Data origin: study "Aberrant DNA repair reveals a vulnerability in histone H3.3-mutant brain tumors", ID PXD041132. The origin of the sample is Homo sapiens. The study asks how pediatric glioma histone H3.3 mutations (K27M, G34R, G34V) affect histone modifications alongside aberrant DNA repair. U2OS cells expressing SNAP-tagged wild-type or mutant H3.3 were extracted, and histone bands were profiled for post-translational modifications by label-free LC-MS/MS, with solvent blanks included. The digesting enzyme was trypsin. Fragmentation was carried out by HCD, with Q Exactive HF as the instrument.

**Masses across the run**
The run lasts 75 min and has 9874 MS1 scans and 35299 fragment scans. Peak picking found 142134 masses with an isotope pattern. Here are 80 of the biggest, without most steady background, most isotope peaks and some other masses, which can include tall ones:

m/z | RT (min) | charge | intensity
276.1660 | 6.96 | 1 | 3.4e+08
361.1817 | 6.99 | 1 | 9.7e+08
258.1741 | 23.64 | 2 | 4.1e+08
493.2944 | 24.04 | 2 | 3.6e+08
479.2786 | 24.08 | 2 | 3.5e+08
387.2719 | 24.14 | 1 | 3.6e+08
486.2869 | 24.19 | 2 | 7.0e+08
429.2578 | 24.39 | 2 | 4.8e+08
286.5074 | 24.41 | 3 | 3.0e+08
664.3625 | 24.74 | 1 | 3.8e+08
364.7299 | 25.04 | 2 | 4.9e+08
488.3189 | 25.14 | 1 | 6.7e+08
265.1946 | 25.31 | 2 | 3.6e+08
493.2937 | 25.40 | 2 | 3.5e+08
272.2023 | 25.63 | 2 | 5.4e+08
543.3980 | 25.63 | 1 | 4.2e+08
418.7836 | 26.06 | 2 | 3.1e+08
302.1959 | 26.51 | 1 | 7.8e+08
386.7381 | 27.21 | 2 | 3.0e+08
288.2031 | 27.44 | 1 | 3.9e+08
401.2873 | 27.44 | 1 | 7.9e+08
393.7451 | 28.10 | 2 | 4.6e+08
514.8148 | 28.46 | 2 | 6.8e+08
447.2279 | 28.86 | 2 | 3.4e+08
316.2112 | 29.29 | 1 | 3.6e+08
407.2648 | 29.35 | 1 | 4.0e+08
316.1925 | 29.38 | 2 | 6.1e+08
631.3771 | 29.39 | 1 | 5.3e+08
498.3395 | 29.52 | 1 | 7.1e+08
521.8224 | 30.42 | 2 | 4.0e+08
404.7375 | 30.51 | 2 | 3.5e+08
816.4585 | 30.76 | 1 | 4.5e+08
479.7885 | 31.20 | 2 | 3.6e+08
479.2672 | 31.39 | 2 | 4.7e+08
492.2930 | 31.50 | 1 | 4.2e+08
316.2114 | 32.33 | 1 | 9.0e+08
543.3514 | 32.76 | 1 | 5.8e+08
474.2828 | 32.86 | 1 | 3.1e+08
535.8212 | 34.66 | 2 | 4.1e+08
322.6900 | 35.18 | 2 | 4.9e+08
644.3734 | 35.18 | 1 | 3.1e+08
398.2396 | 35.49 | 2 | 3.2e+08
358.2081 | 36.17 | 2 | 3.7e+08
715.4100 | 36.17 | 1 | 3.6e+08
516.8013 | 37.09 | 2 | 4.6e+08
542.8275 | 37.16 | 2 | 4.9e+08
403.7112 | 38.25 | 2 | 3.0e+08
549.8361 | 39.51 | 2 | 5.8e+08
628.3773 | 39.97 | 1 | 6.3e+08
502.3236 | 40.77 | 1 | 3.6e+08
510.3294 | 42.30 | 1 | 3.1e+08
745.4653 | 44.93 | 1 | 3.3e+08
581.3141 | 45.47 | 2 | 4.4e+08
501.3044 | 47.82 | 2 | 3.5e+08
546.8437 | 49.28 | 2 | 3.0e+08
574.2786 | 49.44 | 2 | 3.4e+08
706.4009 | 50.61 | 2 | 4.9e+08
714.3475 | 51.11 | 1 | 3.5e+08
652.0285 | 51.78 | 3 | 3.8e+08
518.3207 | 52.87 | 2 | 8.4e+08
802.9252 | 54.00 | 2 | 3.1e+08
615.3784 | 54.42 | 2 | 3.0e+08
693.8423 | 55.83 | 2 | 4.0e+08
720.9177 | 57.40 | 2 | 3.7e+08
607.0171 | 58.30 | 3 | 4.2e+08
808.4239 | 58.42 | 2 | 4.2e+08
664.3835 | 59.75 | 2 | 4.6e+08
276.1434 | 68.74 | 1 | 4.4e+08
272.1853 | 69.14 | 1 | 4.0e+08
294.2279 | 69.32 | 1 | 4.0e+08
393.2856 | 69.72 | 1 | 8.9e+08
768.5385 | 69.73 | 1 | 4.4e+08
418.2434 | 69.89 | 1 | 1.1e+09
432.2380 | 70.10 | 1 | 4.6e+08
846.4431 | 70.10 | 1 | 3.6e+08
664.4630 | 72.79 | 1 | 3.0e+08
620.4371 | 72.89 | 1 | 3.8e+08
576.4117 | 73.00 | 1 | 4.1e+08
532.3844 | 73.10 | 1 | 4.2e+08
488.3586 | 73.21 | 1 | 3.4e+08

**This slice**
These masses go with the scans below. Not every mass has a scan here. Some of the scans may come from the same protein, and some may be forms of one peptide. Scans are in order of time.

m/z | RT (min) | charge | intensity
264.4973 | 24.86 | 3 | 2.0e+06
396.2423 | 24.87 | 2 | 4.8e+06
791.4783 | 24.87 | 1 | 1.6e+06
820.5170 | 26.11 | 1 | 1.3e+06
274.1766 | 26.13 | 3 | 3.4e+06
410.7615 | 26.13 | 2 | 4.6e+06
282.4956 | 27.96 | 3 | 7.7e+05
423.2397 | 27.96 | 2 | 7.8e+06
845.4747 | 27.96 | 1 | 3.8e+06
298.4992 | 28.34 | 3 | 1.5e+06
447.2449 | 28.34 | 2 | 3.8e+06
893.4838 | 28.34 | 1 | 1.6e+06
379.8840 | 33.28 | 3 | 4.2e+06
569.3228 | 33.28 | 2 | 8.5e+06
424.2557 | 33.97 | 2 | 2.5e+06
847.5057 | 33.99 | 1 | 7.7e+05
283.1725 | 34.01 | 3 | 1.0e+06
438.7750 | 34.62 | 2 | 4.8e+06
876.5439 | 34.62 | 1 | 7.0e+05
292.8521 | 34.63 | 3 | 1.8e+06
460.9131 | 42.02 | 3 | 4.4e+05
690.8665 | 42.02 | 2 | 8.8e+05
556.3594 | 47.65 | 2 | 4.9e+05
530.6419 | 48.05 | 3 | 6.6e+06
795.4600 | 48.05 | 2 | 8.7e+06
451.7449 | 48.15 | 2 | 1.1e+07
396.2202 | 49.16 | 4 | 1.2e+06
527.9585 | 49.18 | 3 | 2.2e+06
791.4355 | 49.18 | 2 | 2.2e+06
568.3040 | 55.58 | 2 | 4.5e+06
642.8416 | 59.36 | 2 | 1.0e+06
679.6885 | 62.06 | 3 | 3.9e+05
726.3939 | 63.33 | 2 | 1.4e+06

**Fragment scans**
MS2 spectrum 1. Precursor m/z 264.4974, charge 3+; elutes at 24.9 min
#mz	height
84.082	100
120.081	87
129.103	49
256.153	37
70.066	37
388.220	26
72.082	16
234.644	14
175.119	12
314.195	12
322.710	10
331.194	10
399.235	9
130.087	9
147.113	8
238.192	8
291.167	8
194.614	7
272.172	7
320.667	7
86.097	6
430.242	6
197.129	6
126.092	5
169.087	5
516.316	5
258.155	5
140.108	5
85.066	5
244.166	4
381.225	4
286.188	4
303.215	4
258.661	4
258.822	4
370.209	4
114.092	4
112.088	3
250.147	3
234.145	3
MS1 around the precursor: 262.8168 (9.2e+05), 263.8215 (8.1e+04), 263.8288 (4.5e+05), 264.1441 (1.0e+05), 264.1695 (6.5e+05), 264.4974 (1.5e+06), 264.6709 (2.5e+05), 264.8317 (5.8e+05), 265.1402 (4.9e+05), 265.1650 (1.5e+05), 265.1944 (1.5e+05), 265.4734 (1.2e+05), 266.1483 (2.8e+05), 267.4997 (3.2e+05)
Marked peaks:
147.11 → y1+ +K
234.15 → y2+ +S
291.17 → y3+ +G
388.22 → y4+ +P
194.61 → y4++
516.32 → y5+ +K
258.66 → y5++
322.71 → y6++ +K
129.10 → y1-H2O+
130.09 → y1-NH3+
370.21 → y4-H2O+
250.15 → y5-NH3++
314.20 → y6-NH3++
258.82 → parent-NH3+++
70.07 → P immonium
84.08 → K-NH3 immonium
120.08 → F immonium
Possible peptides:
1. FKKPGSK - 99%
Source protein: Polypyrimidine tract-binding protein 1 (PTBP1, P26599) (or a close relative)

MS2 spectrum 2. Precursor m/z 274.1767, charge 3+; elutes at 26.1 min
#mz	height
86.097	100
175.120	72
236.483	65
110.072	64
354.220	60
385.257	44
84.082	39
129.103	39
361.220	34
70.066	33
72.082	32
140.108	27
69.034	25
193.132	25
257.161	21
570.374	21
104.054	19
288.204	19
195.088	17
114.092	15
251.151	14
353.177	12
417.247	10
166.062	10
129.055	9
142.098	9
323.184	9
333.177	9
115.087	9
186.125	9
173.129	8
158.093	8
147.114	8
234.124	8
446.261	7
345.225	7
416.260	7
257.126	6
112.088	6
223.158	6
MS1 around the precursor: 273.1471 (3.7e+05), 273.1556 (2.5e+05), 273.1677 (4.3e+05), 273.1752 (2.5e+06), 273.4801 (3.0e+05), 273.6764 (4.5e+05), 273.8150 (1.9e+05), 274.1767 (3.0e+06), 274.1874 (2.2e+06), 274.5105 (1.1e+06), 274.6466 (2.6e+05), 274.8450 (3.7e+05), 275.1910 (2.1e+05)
Marked peaks:
175.12 → y1+ +R
288.20 → y2+ +I
385.26 → y3+ +P
193.13 → y3++
570.37 → y5+ +GK
354.22 → y6++ +H
236.48 → y6+++
251.15 → b2+ +LH
158.09 → y1-NH3+
223.16 → a2+
186.13 → int. GK
195.09 → int. HG
323.18 → int. HGK
70.07 → P immonium
84.08 → K-NH3 immonium
86.10 → L/I immonium
110.07 → H immonium
112.09 → R-NH3 immonium
Possible peptides:
1. LHGKPIR - 99%
Source protein: Polypyrimidine tract-binding protein 1 (PTBP1, P26599)

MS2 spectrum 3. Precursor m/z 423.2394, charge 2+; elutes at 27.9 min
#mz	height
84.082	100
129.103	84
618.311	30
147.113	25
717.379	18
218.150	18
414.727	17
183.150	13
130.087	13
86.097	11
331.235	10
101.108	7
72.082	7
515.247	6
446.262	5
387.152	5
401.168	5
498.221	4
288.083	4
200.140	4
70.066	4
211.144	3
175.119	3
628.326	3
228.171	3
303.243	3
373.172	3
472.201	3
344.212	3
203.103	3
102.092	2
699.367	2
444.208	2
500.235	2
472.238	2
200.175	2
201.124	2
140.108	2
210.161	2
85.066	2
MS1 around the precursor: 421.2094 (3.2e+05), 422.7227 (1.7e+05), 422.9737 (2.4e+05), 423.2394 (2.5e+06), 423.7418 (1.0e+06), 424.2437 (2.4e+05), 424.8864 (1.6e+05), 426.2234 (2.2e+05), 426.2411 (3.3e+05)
Marked peaks:
147.11 → y1+ +K
218.15 → y2+ +A
331.24 → y3+ +I
446.26 → y4+ +D
618.31 → y6+ +GD
717.38 → y7+ +V
228.17 → b2+ +KV
515.25 → b5+ +GDD
628.33 → b6+ +I
699.37 → b7+ +A
129.10 → y1-H2O+
130.09 → y1-NH3+
200.14 → y2-H2O+
201.12 → y2-NH3+
210.16 → b2-H2O+
211.14 → b2-NH3+
498.22 → b5-NH3+
101.11 → a1+
200.18 → a2+
414.73 → parent-NH3++
288.08 → int. GDD
387.15 → int. VGDD
401.17 → int. GDDI
72.08 → V immonium
84.08 → K-NH3 immonium
86.10 → L/I immonium
Possible peptides:
1. KVGDDIAK - 99%
Source protein: Large ribosomal subunit protein uL11 (RPL12, P30050)

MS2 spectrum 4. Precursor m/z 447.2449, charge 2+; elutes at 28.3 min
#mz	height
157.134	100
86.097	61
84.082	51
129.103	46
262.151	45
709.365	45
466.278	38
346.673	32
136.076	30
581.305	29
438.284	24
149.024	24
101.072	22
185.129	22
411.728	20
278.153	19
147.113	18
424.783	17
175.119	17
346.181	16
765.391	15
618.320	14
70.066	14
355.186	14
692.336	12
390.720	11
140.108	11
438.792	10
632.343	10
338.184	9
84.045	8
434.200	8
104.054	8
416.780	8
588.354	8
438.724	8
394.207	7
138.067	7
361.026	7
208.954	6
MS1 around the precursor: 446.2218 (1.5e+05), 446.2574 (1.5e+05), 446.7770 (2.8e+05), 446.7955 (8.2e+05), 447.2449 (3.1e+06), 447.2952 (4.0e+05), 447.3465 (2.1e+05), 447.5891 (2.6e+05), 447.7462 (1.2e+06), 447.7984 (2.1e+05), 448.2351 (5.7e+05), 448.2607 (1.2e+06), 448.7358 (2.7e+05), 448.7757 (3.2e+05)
Marked peaks:
147.11 → y1+ +K
466.28 → y3+ +YR
581.31 → y4+ +D
709.37 → y5+ +Q
355.19 → y5++
411.73 → y6++ +L
185.13 → b2+ +AL
129.10 → y1-H2O+
692.34 → y5-NH3+
346.18 → y5-H2O++
346.67 → y5-NH3++
157.13 → a2+
84.05 → Q-NH3 immonium
84.08 → K-NH3 immonium
86.10 → L/I immonium
101.07 → Q immonium
136.08 → Y immonium
Possible peptides:
1. ALQDYRK - 90%

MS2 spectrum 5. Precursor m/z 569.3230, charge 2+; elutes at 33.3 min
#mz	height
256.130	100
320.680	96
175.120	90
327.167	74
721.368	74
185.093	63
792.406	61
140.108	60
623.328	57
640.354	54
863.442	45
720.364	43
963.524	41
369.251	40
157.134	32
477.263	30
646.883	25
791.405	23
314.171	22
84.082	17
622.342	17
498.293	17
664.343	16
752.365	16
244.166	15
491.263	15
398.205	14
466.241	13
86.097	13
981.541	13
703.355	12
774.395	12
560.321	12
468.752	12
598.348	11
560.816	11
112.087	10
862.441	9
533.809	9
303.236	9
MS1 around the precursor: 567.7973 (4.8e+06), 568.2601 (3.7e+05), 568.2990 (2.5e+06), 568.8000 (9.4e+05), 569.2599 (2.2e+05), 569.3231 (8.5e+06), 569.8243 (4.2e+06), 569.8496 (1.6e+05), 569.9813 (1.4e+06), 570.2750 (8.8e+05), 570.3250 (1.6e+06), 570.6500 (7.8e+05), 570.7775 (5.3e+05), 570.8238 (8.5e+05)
Marked peaks:
175.12 → y1+ +R
640.35 → y5+
320.68 → y5++
477.26 → y7++ +K[+56.0262]E
533.81 → y8++ +L
369.25 → b3+ +ALK[+56.0262]
498.29 → b4+ +E
963.52 → b8+
622.34 → y5-H2O+
623.33 → y5-NH3+
752.37 → y6-NH3+
468.75 → y7-NH3++
157.13 → a2+
560.32 → parent-H2O++
560.82 → parent-NH3++
314.17 → int. K[+56.0262]E
466.24 → int. PPRD
86.10 → L/I immonium
112.09 → R-NH3 immonium
Possible peptides:
1. ALK[+56.0262]EPPRDR - 90%
Source protein: Large ribosomal subunit protein uL11 (RPL12, P30050)

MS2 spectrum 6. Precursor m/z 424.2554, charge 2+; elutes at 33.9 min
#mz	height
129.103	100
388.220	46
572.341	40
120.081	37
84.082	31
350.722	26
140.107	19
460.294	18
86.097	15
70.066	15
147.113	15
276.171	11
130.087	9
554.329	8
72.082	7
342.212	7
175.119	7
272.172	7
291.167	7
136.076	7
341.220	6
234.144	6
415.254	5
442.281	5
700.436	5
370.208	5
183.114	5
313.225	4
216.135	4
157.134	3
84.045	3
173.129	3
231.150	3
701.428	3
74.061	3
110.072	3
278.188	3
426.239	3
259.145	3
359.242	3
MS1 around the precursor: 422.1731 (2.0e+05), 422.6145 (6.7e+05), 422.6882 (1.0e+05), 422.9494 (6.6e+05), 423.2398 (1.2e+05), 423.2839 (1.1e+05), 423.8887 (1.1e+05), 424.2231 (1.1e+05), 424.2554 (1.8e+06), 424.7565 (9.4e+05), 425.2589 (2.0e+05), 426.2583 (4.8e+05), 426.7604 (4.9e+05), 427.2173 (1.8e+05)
Compared with scan 1, this peptide measures about 56.03 Da heavier. The peaks in common include that scan's y1+, y2+, y3+ and y4+. Shifted by that mass, divided by the ion's charge: scan 1's y5+ to 572.34, y6++ to 350.72.
Marked peaks:
147.11 → y1+ +K
234.14 → y2+ +S
291.17 → y3+ +G
388.22 → y4+ +P
572.34 → y5+ +K[+56.0262]
700.44 → y6+ +K
350.72 → y6++
276.17 → b2+ +FK
460.29 → b3+ +K[+56.0262]
129.10 → y1-H2O+
130.09 → y1-NH3+
216.14 → y2-H2O+
370.21 → y4-H2O+
554.33 → y5-H2O+
342.21 → y6-NH3++
259.15 → b2-NH3+
442.28 → b3-H2O+
415.25 → parent-H2O++
313.23 → int. KK[+56.0262]
426.24 → int. K[+56.0262]PGS
70.07 → P immonium
84.08 → K-NH3 immonium
120.08 → F immonium
Possible peptides:
1. FKK[+56.0262]PGSK - 90%
Source protein: Polypyrimidine tract-binding protein 1 (PTBP1, P26599) (or a close relative)

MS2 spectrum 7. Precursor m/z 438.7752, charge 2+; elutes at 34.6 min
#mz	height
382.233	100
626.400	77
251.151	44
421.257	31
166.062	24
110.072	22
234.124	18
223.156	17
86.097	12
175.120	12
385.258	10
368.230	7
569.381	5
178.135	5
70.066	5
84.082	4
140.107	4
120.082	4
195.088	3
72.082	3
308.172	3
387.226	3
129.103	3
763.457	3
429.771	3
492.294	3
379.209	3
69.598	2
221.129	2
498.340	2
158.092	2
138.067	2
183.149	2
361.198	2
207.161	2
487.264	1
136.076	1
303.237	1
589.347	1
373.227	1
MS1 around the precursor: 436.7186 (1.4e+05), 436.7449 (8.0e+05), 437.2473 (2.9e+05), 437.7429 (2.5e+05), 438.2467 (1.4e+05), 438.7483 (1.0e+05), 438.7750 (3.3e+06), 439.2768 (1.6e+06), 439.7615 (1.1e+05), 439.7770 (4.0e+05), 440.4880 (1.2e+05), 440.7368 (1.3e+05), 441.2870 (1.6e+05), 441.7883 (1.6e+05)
Against scan 2, the neutral mass is about 56.03 Da heavier. The peaks in common include scan 2's b2+, y1+ and y3+. Moved by the same mass, divided by the ion's charge: that scan's y5+ to 626.40, y6++ to 382.23.
Marked peaks:
175.12 → y1+ +R
385.26 → y3+ +PI
569.38 → y4+ +K[+56.0262]
626.40 → y5+ +G
763.46 → y6+ +H
382.23 → y6++
251.15 → b2+ +LH
308.17 → b3+ +G
492.29 → b4+ +K[+56.0262]
589.35 → b5+ +P
158.09 → y1-NH3+
368.23 → y3-NH3+
223.16 → a2+
429.77 → parent-H2O++
195.09 → int. HG
379.21 → int. HGK[+56.0262]
70.07 → P immonium
86.10 → L/I immonium
110.07 → H immonium
Possible peptides:
1. LHGK[+56.0262]PIR - 90%
Source protein: Polypyrimidine tract-binding protein 1 (PTBP1, P26599)

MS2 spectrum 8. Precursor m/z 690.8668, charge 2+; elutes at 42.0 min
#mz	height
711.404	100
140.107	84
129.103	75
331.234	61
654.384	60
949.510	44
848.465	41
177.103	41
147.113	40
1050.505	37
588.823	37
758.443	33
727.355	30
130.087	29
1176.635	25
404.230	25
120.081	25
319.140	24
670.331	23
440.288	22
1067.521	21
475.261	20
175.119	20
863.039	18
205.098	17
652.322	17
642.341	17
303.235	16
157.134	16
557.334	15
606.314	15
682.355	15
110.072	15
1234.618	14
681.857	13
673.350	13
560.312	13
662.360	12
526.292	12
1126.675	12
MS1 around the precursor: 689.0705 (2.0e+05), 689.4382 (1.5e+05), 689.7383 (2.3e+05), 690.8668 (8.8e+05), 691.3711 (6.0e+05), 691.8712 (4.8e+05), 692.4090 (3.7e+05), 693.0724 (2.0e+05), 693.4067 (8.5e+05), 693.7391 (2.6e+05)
Marked peaks:
147.11 → y1+ +K
331.23 → y2+ +K[+56.0262]
557.33 → y4+ +PE
654.38 → y5+ +P
711.40 → y6+ +G
848.47 → y7+ +H
949.51 → y8+ +T
475.26 → y8++
560.31 → y10++ +GI
1176.64 → y11+ +G
588.82 → y11++
662.36 → y12++ +F
205.10 → b2+ +GF
319.14 → b4+ +GG
670.33 → b7+ +ITH
727.36 → b8+ +G
1050.51 → b11+ +PPE
1234.62 → b12+ +K[+56.0262]
129.10 → y1-H2O+
130.09 → y1-NH3+
652.32 → b7-H2O+
177.10 → a2+
642.34 → a7+
681.86 → parent-H2O++
682.36 → parent-NH3++
110.07 → H immonium
120.08 → F immonium
Possible peptides:
1. GFGGITHGPPEK[+56.0262]K - 90%
Source protein: Very long-chain specific acyl-CoA dehydrogenase, mitochondrial (ACADVL, P49748)

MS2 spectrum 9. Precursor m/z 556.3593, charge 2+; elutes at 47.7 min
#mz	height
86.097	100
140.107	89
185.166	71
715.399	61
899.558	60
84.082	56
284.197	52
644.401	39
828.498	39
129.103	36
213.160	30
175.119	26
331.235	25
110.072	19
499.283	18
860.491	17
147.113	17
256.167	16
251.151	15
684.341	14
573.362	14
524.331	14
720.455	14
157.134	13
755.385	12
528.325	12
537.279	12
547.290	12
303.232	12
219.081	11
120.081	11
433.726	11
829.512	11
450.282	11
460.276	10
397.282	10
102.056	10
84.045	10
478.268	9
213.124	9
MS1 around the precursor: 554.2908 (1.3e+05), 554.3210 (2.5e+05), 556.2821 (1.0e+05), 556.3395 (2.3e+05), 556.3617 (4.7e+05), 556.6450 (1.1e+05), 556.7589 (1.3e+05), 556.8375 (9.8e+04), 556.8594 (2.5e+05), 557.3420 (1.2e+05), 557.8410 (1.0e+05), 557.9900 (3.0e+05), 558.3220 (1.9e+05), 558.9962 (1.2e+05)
Marked peaks:
147.11 → y1+ +K
331.24 → y2+ +K[+56.0262]
460.28 → y3+ +E
573.36 → y4+ +L
644.40 → y5+ +A
899.56 → y7+ +AK[+56.0262]
450.28 → y7++
213.16 → b2+ +VI
284.20 → b3+ +A
129.10 → y1-H2O+
185.17 → a2+
256.17 → int. AK[+56.0262]
84.05 → E-H2O immonium
84.08 → K-NH3 immonium
86.10 → L/I immonium
102.06 → E immonium
Possible peptides:
1. VIAK[+56.0262]ALEK[+56.0262]K - 90%
Source protein: Ran GTPase-activating protein 1 (RANGAP1, P46060)

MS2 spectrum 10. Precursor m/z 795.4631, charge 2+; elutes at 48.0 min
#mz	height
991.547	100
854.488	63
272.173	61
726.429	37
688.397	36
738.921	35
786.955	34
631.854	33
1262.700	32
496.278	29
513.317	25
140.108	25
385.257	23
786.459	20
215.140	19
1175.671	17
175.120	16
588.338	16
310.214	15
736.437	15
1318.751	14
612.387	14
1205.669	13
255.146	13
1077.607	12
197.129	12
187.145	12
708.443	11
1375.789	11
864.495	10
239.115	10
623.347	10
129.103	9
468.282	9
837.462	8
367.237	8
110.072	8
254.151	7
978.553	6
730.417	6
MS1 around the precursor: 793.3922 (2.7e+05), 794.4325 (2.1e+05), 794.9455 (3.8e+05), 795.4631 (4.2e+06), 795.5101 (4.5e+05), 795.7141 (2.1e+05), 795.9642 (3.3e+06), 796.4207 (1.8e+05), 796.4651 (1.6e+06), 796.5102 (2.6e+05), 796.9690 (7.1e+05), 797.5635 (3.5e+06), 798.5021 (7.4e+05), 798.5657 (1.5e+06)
Marked peaks:
175.12 → y1+ +R
272.17 → y2+ +P
385.26 → y3+ +L
513.32 → y4+ +Q
612.39 → y5+ +V
726.43 → y6+ +N
854.49 → y7+ +Q
991.55 → y8+ +H
496.28 → y8++
1175.67 → y9+ +K[+56.0262]
588.34 → y9++
1262.70 → y10+ +S
631.85 → y10++
1375.79 → y11+ +L
688.40 → y11++
738.92 → y12++ +T
215.14 → b2+ +IT
736.44 → b6+
864.50 → b7+ +Q
1077.61 → b9+ +NV
1205.67 → b10+ +Q
1318.75 → b11+ +L
255.15 → y2-NH3+
837.46 → y7-NH3+
623.35 → y10-NH3++
197.13 → b2-H2O+
310.21 → b3-H2O+
187.15 → a2+
708.44 → a6+
786.46 → parent-H2O++
786.96 → parent-NH3++
110.07 → H immonium
Possible peptides:
1. ITLSK[+56.0262]HQNVQLPR - 90%
Source protein: Polypyrimidine tract-binding protein 1 (PTBP1, P26599)

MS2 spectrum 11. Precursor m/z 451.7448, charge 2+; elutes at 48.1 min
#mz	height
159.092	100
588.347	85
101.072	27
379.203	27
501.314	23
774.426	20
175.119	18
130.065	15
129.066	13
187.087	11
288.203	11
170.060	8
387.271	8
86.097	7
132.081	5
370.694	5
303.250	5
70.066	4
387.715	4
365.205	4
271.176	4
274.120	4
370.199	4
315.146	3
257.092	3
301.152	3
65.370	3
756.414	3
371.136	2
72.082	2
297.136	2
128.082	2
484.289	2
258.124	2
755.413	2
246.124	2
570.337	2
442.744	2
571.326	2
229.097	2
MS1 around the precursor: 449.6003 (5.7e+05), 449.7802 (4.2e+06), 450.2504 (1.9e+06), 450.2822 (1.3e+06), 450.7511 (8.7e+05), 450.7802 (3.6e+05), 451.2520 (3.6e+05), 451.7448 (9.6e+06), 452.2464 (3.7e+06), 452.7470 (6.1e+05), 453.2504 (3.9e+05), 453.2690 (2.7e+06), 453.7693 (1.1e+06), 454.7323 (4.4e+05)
Marked peaks:
175.12 → y1+ +R
288.20 → y2+ +L
387.27 → y3+ +V
501.31 → y4+ +N
588.35 → y5+ +S
774.43 → y6+ +W
387.72 → y6++
129.07 → b2+ +GA
315.15 → b3+ +W
271.18 → y2-NH3+
484.29 → y4-NH3+
570.34 → y5-H2O+
571.33 → y5-NH3+
756.41 → y6-H2O+
379.20 → y6-NH3++
297.14 → b3-H2O+
101.07 → a2+
442.74 → parent-H2O++
246.12 → int. WS-CO
258.12 → int. AW
274.12 → int. WS
301.15 → int. SNV
72.08 → V immonium
86.10 → L/I immonium
159.09 → W immonium
Possible peptides:
1. GAWSNVLR - 99%
Source protein: ADP/ATP translocase 2 (SLC25A5, P05141) (or a close relative)

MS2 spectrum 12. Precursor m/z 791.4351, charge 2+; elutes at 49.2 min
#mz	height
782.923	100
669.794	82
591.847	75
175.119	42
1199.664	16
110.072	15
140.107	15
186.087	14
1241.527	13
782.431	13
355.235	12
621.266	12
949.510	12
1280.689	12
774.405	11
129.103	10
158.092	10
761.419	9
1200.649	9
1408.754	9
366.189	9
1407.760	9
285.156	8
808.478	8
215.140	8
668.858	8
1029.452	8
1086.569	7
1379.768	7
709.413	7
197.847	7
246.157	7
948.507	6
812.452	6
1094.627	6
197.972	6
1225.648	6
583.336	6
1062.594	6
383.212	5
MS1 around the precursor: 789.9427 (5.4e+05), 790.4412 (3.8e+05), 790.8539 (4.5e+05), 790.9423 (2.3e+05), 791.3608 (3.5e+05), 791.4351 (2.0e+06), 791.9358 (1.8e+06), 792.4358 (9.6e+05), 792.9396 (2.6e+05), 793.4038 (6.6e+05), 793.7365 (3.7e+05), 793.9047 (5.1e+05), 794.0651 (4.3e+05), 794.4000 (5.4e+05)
Marked peaks:
175.12 → y1+ +R
246.16 → y2+ +A
383.21 → y3+ +H
709.41 → y6+ +NVI
808.48 → y7+ +V
591.85 → y10++ +AFR
186.09 → b2+ +NA
285.16 → b3+ +V
1086.57 → b10+
1199.66 → b11+ +I
668.86 → b12++ +H
1407.76 → b13+ +A
366.19 → y3-NH3+
1094.63 → y9-NH3+
583.34 → y10-NH3++
1280.69 → y11-NH3+
1379.77 → y12-NH3+
158.09 → a2+
782.43 → parent-H2O++
782.92 → parent-NH3++
110.07 → H immonium
1408.75 → b13+ iso1
Possible peptides:
1. NAVDAFRVNVIHAR - 99%
Source protein: AP-2 complex subunit mu (AP2M1, Q96CW1)

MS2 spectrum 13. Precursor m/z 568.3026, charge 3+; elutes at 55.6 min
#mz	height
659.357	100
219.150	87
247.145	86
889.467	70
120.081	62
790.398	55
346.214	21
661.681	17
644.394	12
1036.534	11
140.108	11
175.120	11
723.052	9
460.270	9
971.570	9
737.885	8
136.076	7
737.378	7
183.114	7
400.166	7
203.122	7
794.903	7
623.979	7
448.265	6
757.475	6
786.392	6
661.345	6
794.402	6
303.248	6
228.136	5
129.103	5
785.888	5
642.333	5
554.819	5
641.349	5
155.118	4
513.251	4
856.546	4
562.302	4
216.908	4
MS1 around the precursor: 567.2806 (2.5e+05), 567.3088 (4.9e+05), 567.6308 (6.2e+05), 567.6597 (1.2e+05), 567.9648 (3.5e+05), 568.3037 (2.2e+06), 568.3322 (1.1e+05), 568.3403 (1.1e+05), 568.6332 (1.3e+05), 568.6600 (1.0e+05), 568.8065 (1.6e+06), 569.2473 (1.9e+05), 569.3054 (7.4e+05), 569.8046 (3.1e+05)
Marked peaks:
175.12 → y1+ +R
460.27 → y3+ +WV
644.39 → y4+ +K[+56.0262]
757.48 → y5+ +I
856.55 → y6+ +V
971.57 → y7+ +D
554.82 → y8++ +H
737.38 → y11++ +YSD
794.40 → y12++ +N
228.14 → b2+ +LN
785.89 → y12-NH3++
136.08 → Y immonium
737.89 → y11++ iso1
786.39 → y12-NH3++ iso1
794.90 → y12++ iso1
Possible peptides:
1. LNYSDHDVIK[+56.0262]WVR at M+2 - 40%
Source protein: AP-2 complex subunit mu (AP2M1, Q96CW1), if the peptide is right

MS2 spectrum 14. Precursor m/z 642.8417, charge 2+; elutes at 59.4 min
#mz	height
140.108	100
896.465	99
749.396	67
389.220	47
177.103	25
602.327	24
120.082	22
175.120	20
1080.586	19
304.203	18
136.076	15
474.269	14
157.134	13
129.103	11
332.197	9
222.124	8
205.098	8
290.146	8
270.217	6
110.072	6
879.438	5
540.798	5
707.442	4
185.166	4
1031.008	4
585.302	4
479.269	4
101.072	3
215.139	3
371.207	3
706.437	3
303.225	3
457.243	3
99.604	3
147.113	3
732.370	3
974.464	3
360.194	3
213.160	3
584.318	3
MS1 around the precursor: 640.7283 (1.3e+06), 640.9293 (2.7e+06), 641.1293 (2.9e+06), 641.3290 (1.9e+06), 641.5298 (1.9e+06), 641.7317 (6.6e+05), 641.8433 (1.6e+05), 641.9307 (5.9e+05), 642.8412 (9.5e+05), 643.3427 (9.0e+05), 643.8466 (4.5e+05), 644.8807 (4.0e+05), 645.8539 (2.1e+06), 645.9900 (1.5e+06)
Marked peaks:
175.12 → y1+ +R
290.15 → y2+ +D
474.27 → y3+ +K[+56.0262]
602.33 → y4+ +Q
749.40 → y5+ +F
896.47 → y6+ +F
1080.59 → y7+ +K[+56.0262]
540.80 → y7++
205.10 → b2+ +GF
389.22 → b3+ +K[+56.0262]
457.24 → y3-NH3+
584.32 → y4-H2O+
585.30 → y4-NH3+
732.37 → y5-NH3+
879.44 → y6-NH3+
371.21 → b3-H2O+
177.10 → a2+
304.20 → int. FK[+56.0262]-CO
332.20 → int. FK[+56.0262]
479.27 → int. FK[+56.0262]F
101.07 → Q immonium
120.08 → F immonium
Possible peptides:
1. GFK[+56.0262]FFQK[+56.0262]DR - 90%
Source protein: Polypyrimidine tract-binding protein 1 (PTBP1, P26599)

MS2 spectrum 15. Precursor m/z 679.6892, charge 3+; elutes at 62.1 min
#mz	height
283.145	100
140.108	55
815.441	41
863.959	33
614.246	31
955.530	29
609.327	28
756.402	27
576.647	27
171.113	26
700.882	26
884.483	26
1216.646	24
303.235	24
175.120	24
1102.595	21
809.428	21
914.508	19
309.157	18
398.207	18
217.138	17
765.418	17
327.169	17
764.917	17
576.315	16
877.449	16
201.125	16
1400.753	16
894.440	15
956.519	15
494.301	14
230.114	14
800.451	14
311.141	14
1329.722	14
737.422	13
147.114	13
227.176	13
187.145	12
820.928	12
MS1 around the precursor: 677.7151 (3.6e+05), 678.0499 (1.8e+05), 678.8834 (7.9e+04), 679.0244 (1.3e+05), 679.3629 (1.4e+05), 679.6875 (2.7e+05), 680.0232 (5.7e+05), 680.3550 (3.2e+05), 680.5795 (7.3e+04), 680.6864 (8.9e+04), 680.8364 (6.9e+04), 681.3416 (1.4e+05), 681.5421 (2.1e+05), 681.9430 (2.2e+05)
Marked peaks:
147.11 → y1+ +K
494.30 → y3+ +K[+56.0262]Y
609.33 → y4+ +D
737.42 → y5+ +K
884.48 → y6+ +F
955.53 → y7+ +A
1102.60 → y8+ +F
1216.65 → y9+ +N
1329.72 → y10+ +L
1400.75 → y11+ +A
700.88 → y11++
764.92 → y12++ +Q
815.44 → y13++ +T
863.96 → y14++ +P
576.32 → y14+++
311.14 → b2+ +YF
756.40 → y12-NH3++
283.15 → a2+
230.11 → int. TQ
309.16 → int. PTQ-H2O
327.17 → int. PTQ
398.21 → int. PTQA
576.65 → y14+++ iso1
765.42 → y12++ iso1
Possible peptides:
1. YFPTQALNFAFKDK[+56.0262]YK - 90%
Source protein: ADP/ATP translocase 2 (SLC25A5, P05141) (or a close relative)

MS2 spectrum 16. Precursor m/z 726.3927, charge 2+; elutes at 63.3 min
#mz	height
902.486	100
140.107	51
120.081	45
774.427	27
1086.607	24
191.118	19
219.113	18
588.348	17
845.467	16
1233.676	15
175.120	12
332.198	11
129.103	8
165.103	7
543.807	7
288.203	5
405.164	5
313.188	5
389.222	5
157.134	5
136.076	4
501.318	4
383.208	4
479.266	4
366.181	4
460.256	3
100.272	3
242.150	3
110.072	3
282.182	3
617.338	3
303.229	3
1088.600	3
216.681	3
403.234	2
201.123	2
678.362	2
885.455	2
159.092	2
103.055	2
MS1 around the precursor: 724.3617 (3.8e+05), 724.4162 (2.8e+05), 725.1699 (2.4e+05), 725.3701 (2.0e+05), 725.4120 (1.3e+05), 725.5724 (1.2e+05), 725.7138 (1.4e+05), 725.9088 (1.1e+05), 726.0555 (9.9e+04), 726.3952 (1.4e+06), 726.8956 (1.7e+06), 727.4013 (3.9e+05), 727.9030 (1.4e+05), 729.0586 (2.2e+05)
Against scan 11, this peptide measures about 549.30 Da heavier. Recurring here: that scan's y1+, y2+, y4+, y5+ and y6+. Shifted by that mass: scan 11's b2+ to 678.36 (b6+ here).
Marked peaks:
175.12 → y1+ +R
288.20 → y2+ +L
501.32 → y4+ +NV
588.35 → y5+ +S
774.43 → y6+ +W
845.47 → y7+ +A
902.49 → y8+ +G
1086.61 → y9+ +K[+56.0262]
543.81 → y9++
1233.68 → y10+ +F
617.34 → y10++
219.11 → b2+ +AF
366.18 → b3+ +F
678.36 → b6+ +K[+56.0262]GA
885.46 → y8-NH3+
191.12 → a2+
242.15 → int. K[+56.0262]G
313.19 → int. K[+56.0262]GA
332.20 → int. FK[+56.0262]
389.22 → int. FK[+56.0262]G
460.26 → int. FK[+56.0262]GA
479.27 → int. FFK[+56.0262]
120.08 → F immonium
159.09 → W immonium
Possible peptides:
1. AFFK[+56.0262]GAWSNVLR - 90%
Source protein: ADP/ATP translocase 2 (SLC25A5, P05141) (or a close relative)

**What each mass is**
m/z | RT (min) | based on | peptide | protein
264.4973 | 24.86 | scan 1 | FKKPGSK | PTBP1 (or a close relative)
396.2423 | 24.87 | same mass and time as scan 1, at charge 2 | FKKPGSK | PTBP1 (or a close relative)
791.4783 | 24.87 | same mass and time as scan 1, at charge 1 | FKKPGSK | PTBP1 (or a close relative)
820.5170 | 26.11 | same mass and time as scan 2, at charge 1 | LHGKPIR | PTBP1
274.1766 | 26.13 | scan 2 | LHGKPIR | PTBP1
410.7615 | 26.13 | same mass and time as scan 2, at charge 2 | LHGKPIR | PTBP1
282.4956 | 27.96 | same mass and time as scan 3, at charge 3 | KVGDDIAK | RPL12
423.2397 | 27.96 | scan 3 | KVGDDIAK | RPL12
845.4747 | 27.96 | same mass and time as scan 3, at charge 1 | KVGDDIAK | RPL12
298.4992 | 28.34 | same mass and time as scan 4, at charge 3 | ALQDYRK | -
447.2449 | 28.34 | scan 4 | ALQDYRK | -
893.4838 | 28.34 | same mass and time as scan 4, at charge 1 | ALQDYRK | -
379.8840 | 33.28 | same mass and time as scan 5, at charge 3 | ALK[+56.0262]EPPRDR | RPL12
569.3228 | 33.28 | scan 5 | ALK[+56.0262]EPPRDR | RPL12
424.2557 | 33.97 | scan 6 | FKK[+56.0262]PGSK | PTBP1 (or a close relative)
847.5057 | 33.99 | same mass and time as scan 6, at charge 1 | FKK[+56.0262]PGSK | PTBP1 (or a close relative)
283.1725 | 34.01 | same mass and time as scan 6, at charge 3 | FKK[+56.0262]PGSK | PTBP1 (or a close relative)
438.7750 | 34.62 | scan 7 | LHGK[+56.0262]PIR | PTBP1
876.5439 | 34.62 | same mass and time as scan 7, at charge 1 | LHGK[+56.0262]PIR | PTBP1
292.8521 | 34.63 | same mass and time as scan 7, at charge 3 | LHGK[+56.0262]PIR | PTBP1
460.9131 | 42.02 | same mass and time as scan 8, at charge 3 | GFGGITHGPPEK[+56.0262]K | ACADVL
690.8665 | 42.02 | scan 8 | GFGGITHGPPEK[+56.0262]K | ACADVL
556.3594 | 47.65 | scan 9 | VIAK[+56.0262]ALEK[+56.0262]K | RANGAP1
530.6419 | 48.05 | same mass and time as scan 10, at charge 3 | ITLSK[+56.0262]HQNVQLPR | PTBP1
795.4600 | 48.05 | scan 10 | ITLSK[+56.0262]HQNVQLPR | PTBP1
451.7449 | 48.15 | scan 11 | GAWSNVLR | SLC25A5 (or a close relative)
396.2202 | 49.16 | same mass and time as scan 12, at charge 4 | NAVDAFRVNVIHAR | AP2M1
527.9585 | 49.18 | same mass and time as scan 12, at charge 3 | NAVDAFRVNVIHAR | AP2M1
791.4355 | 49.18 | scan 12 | NAVDAFRVNVIHAR | AP2M1
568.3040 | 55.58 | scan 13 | LNYSDHDVIK[+56.0262]WVR at M+2 (only a guess) | AP2M1, if the peptide is right
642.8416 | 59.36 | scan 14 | GFK[+56.0262]FFQK[+56.0262]DR | PTBP1
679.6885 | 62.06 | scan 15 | YFPTQALNFAFKDK[+56.0262]YK | SLC25A5 (or a close relative)
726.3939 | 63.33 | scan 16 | AFFK[+56.0262]GAWSNVLR | SLC25A5 (or a close relative)

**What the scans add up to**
- Scans 1, 2, 6, 7, 10 and 14: 4 peptides of Polypyrimidine tract-binding protein 1 (PTBP1, P26599). These scans cover residues 425-444, 464-470 and 509-517 of its 557 residues. 1 of the peptides could also come from a close relative.
- Scans 3 and 5: 2 peptides of Large ribosomal subunit protein uL11 (RPL12, P30050). These scans cover residues 41-48 and 84-92 of its 165 residues.
- Scans 11, 15 and 16: 3 peptides of ADP/ATP translocase 2 (SLC25A5, P05141). These scans cover residues 81-96 and 269-280 of its 298 residues. Each could also come from a close relative.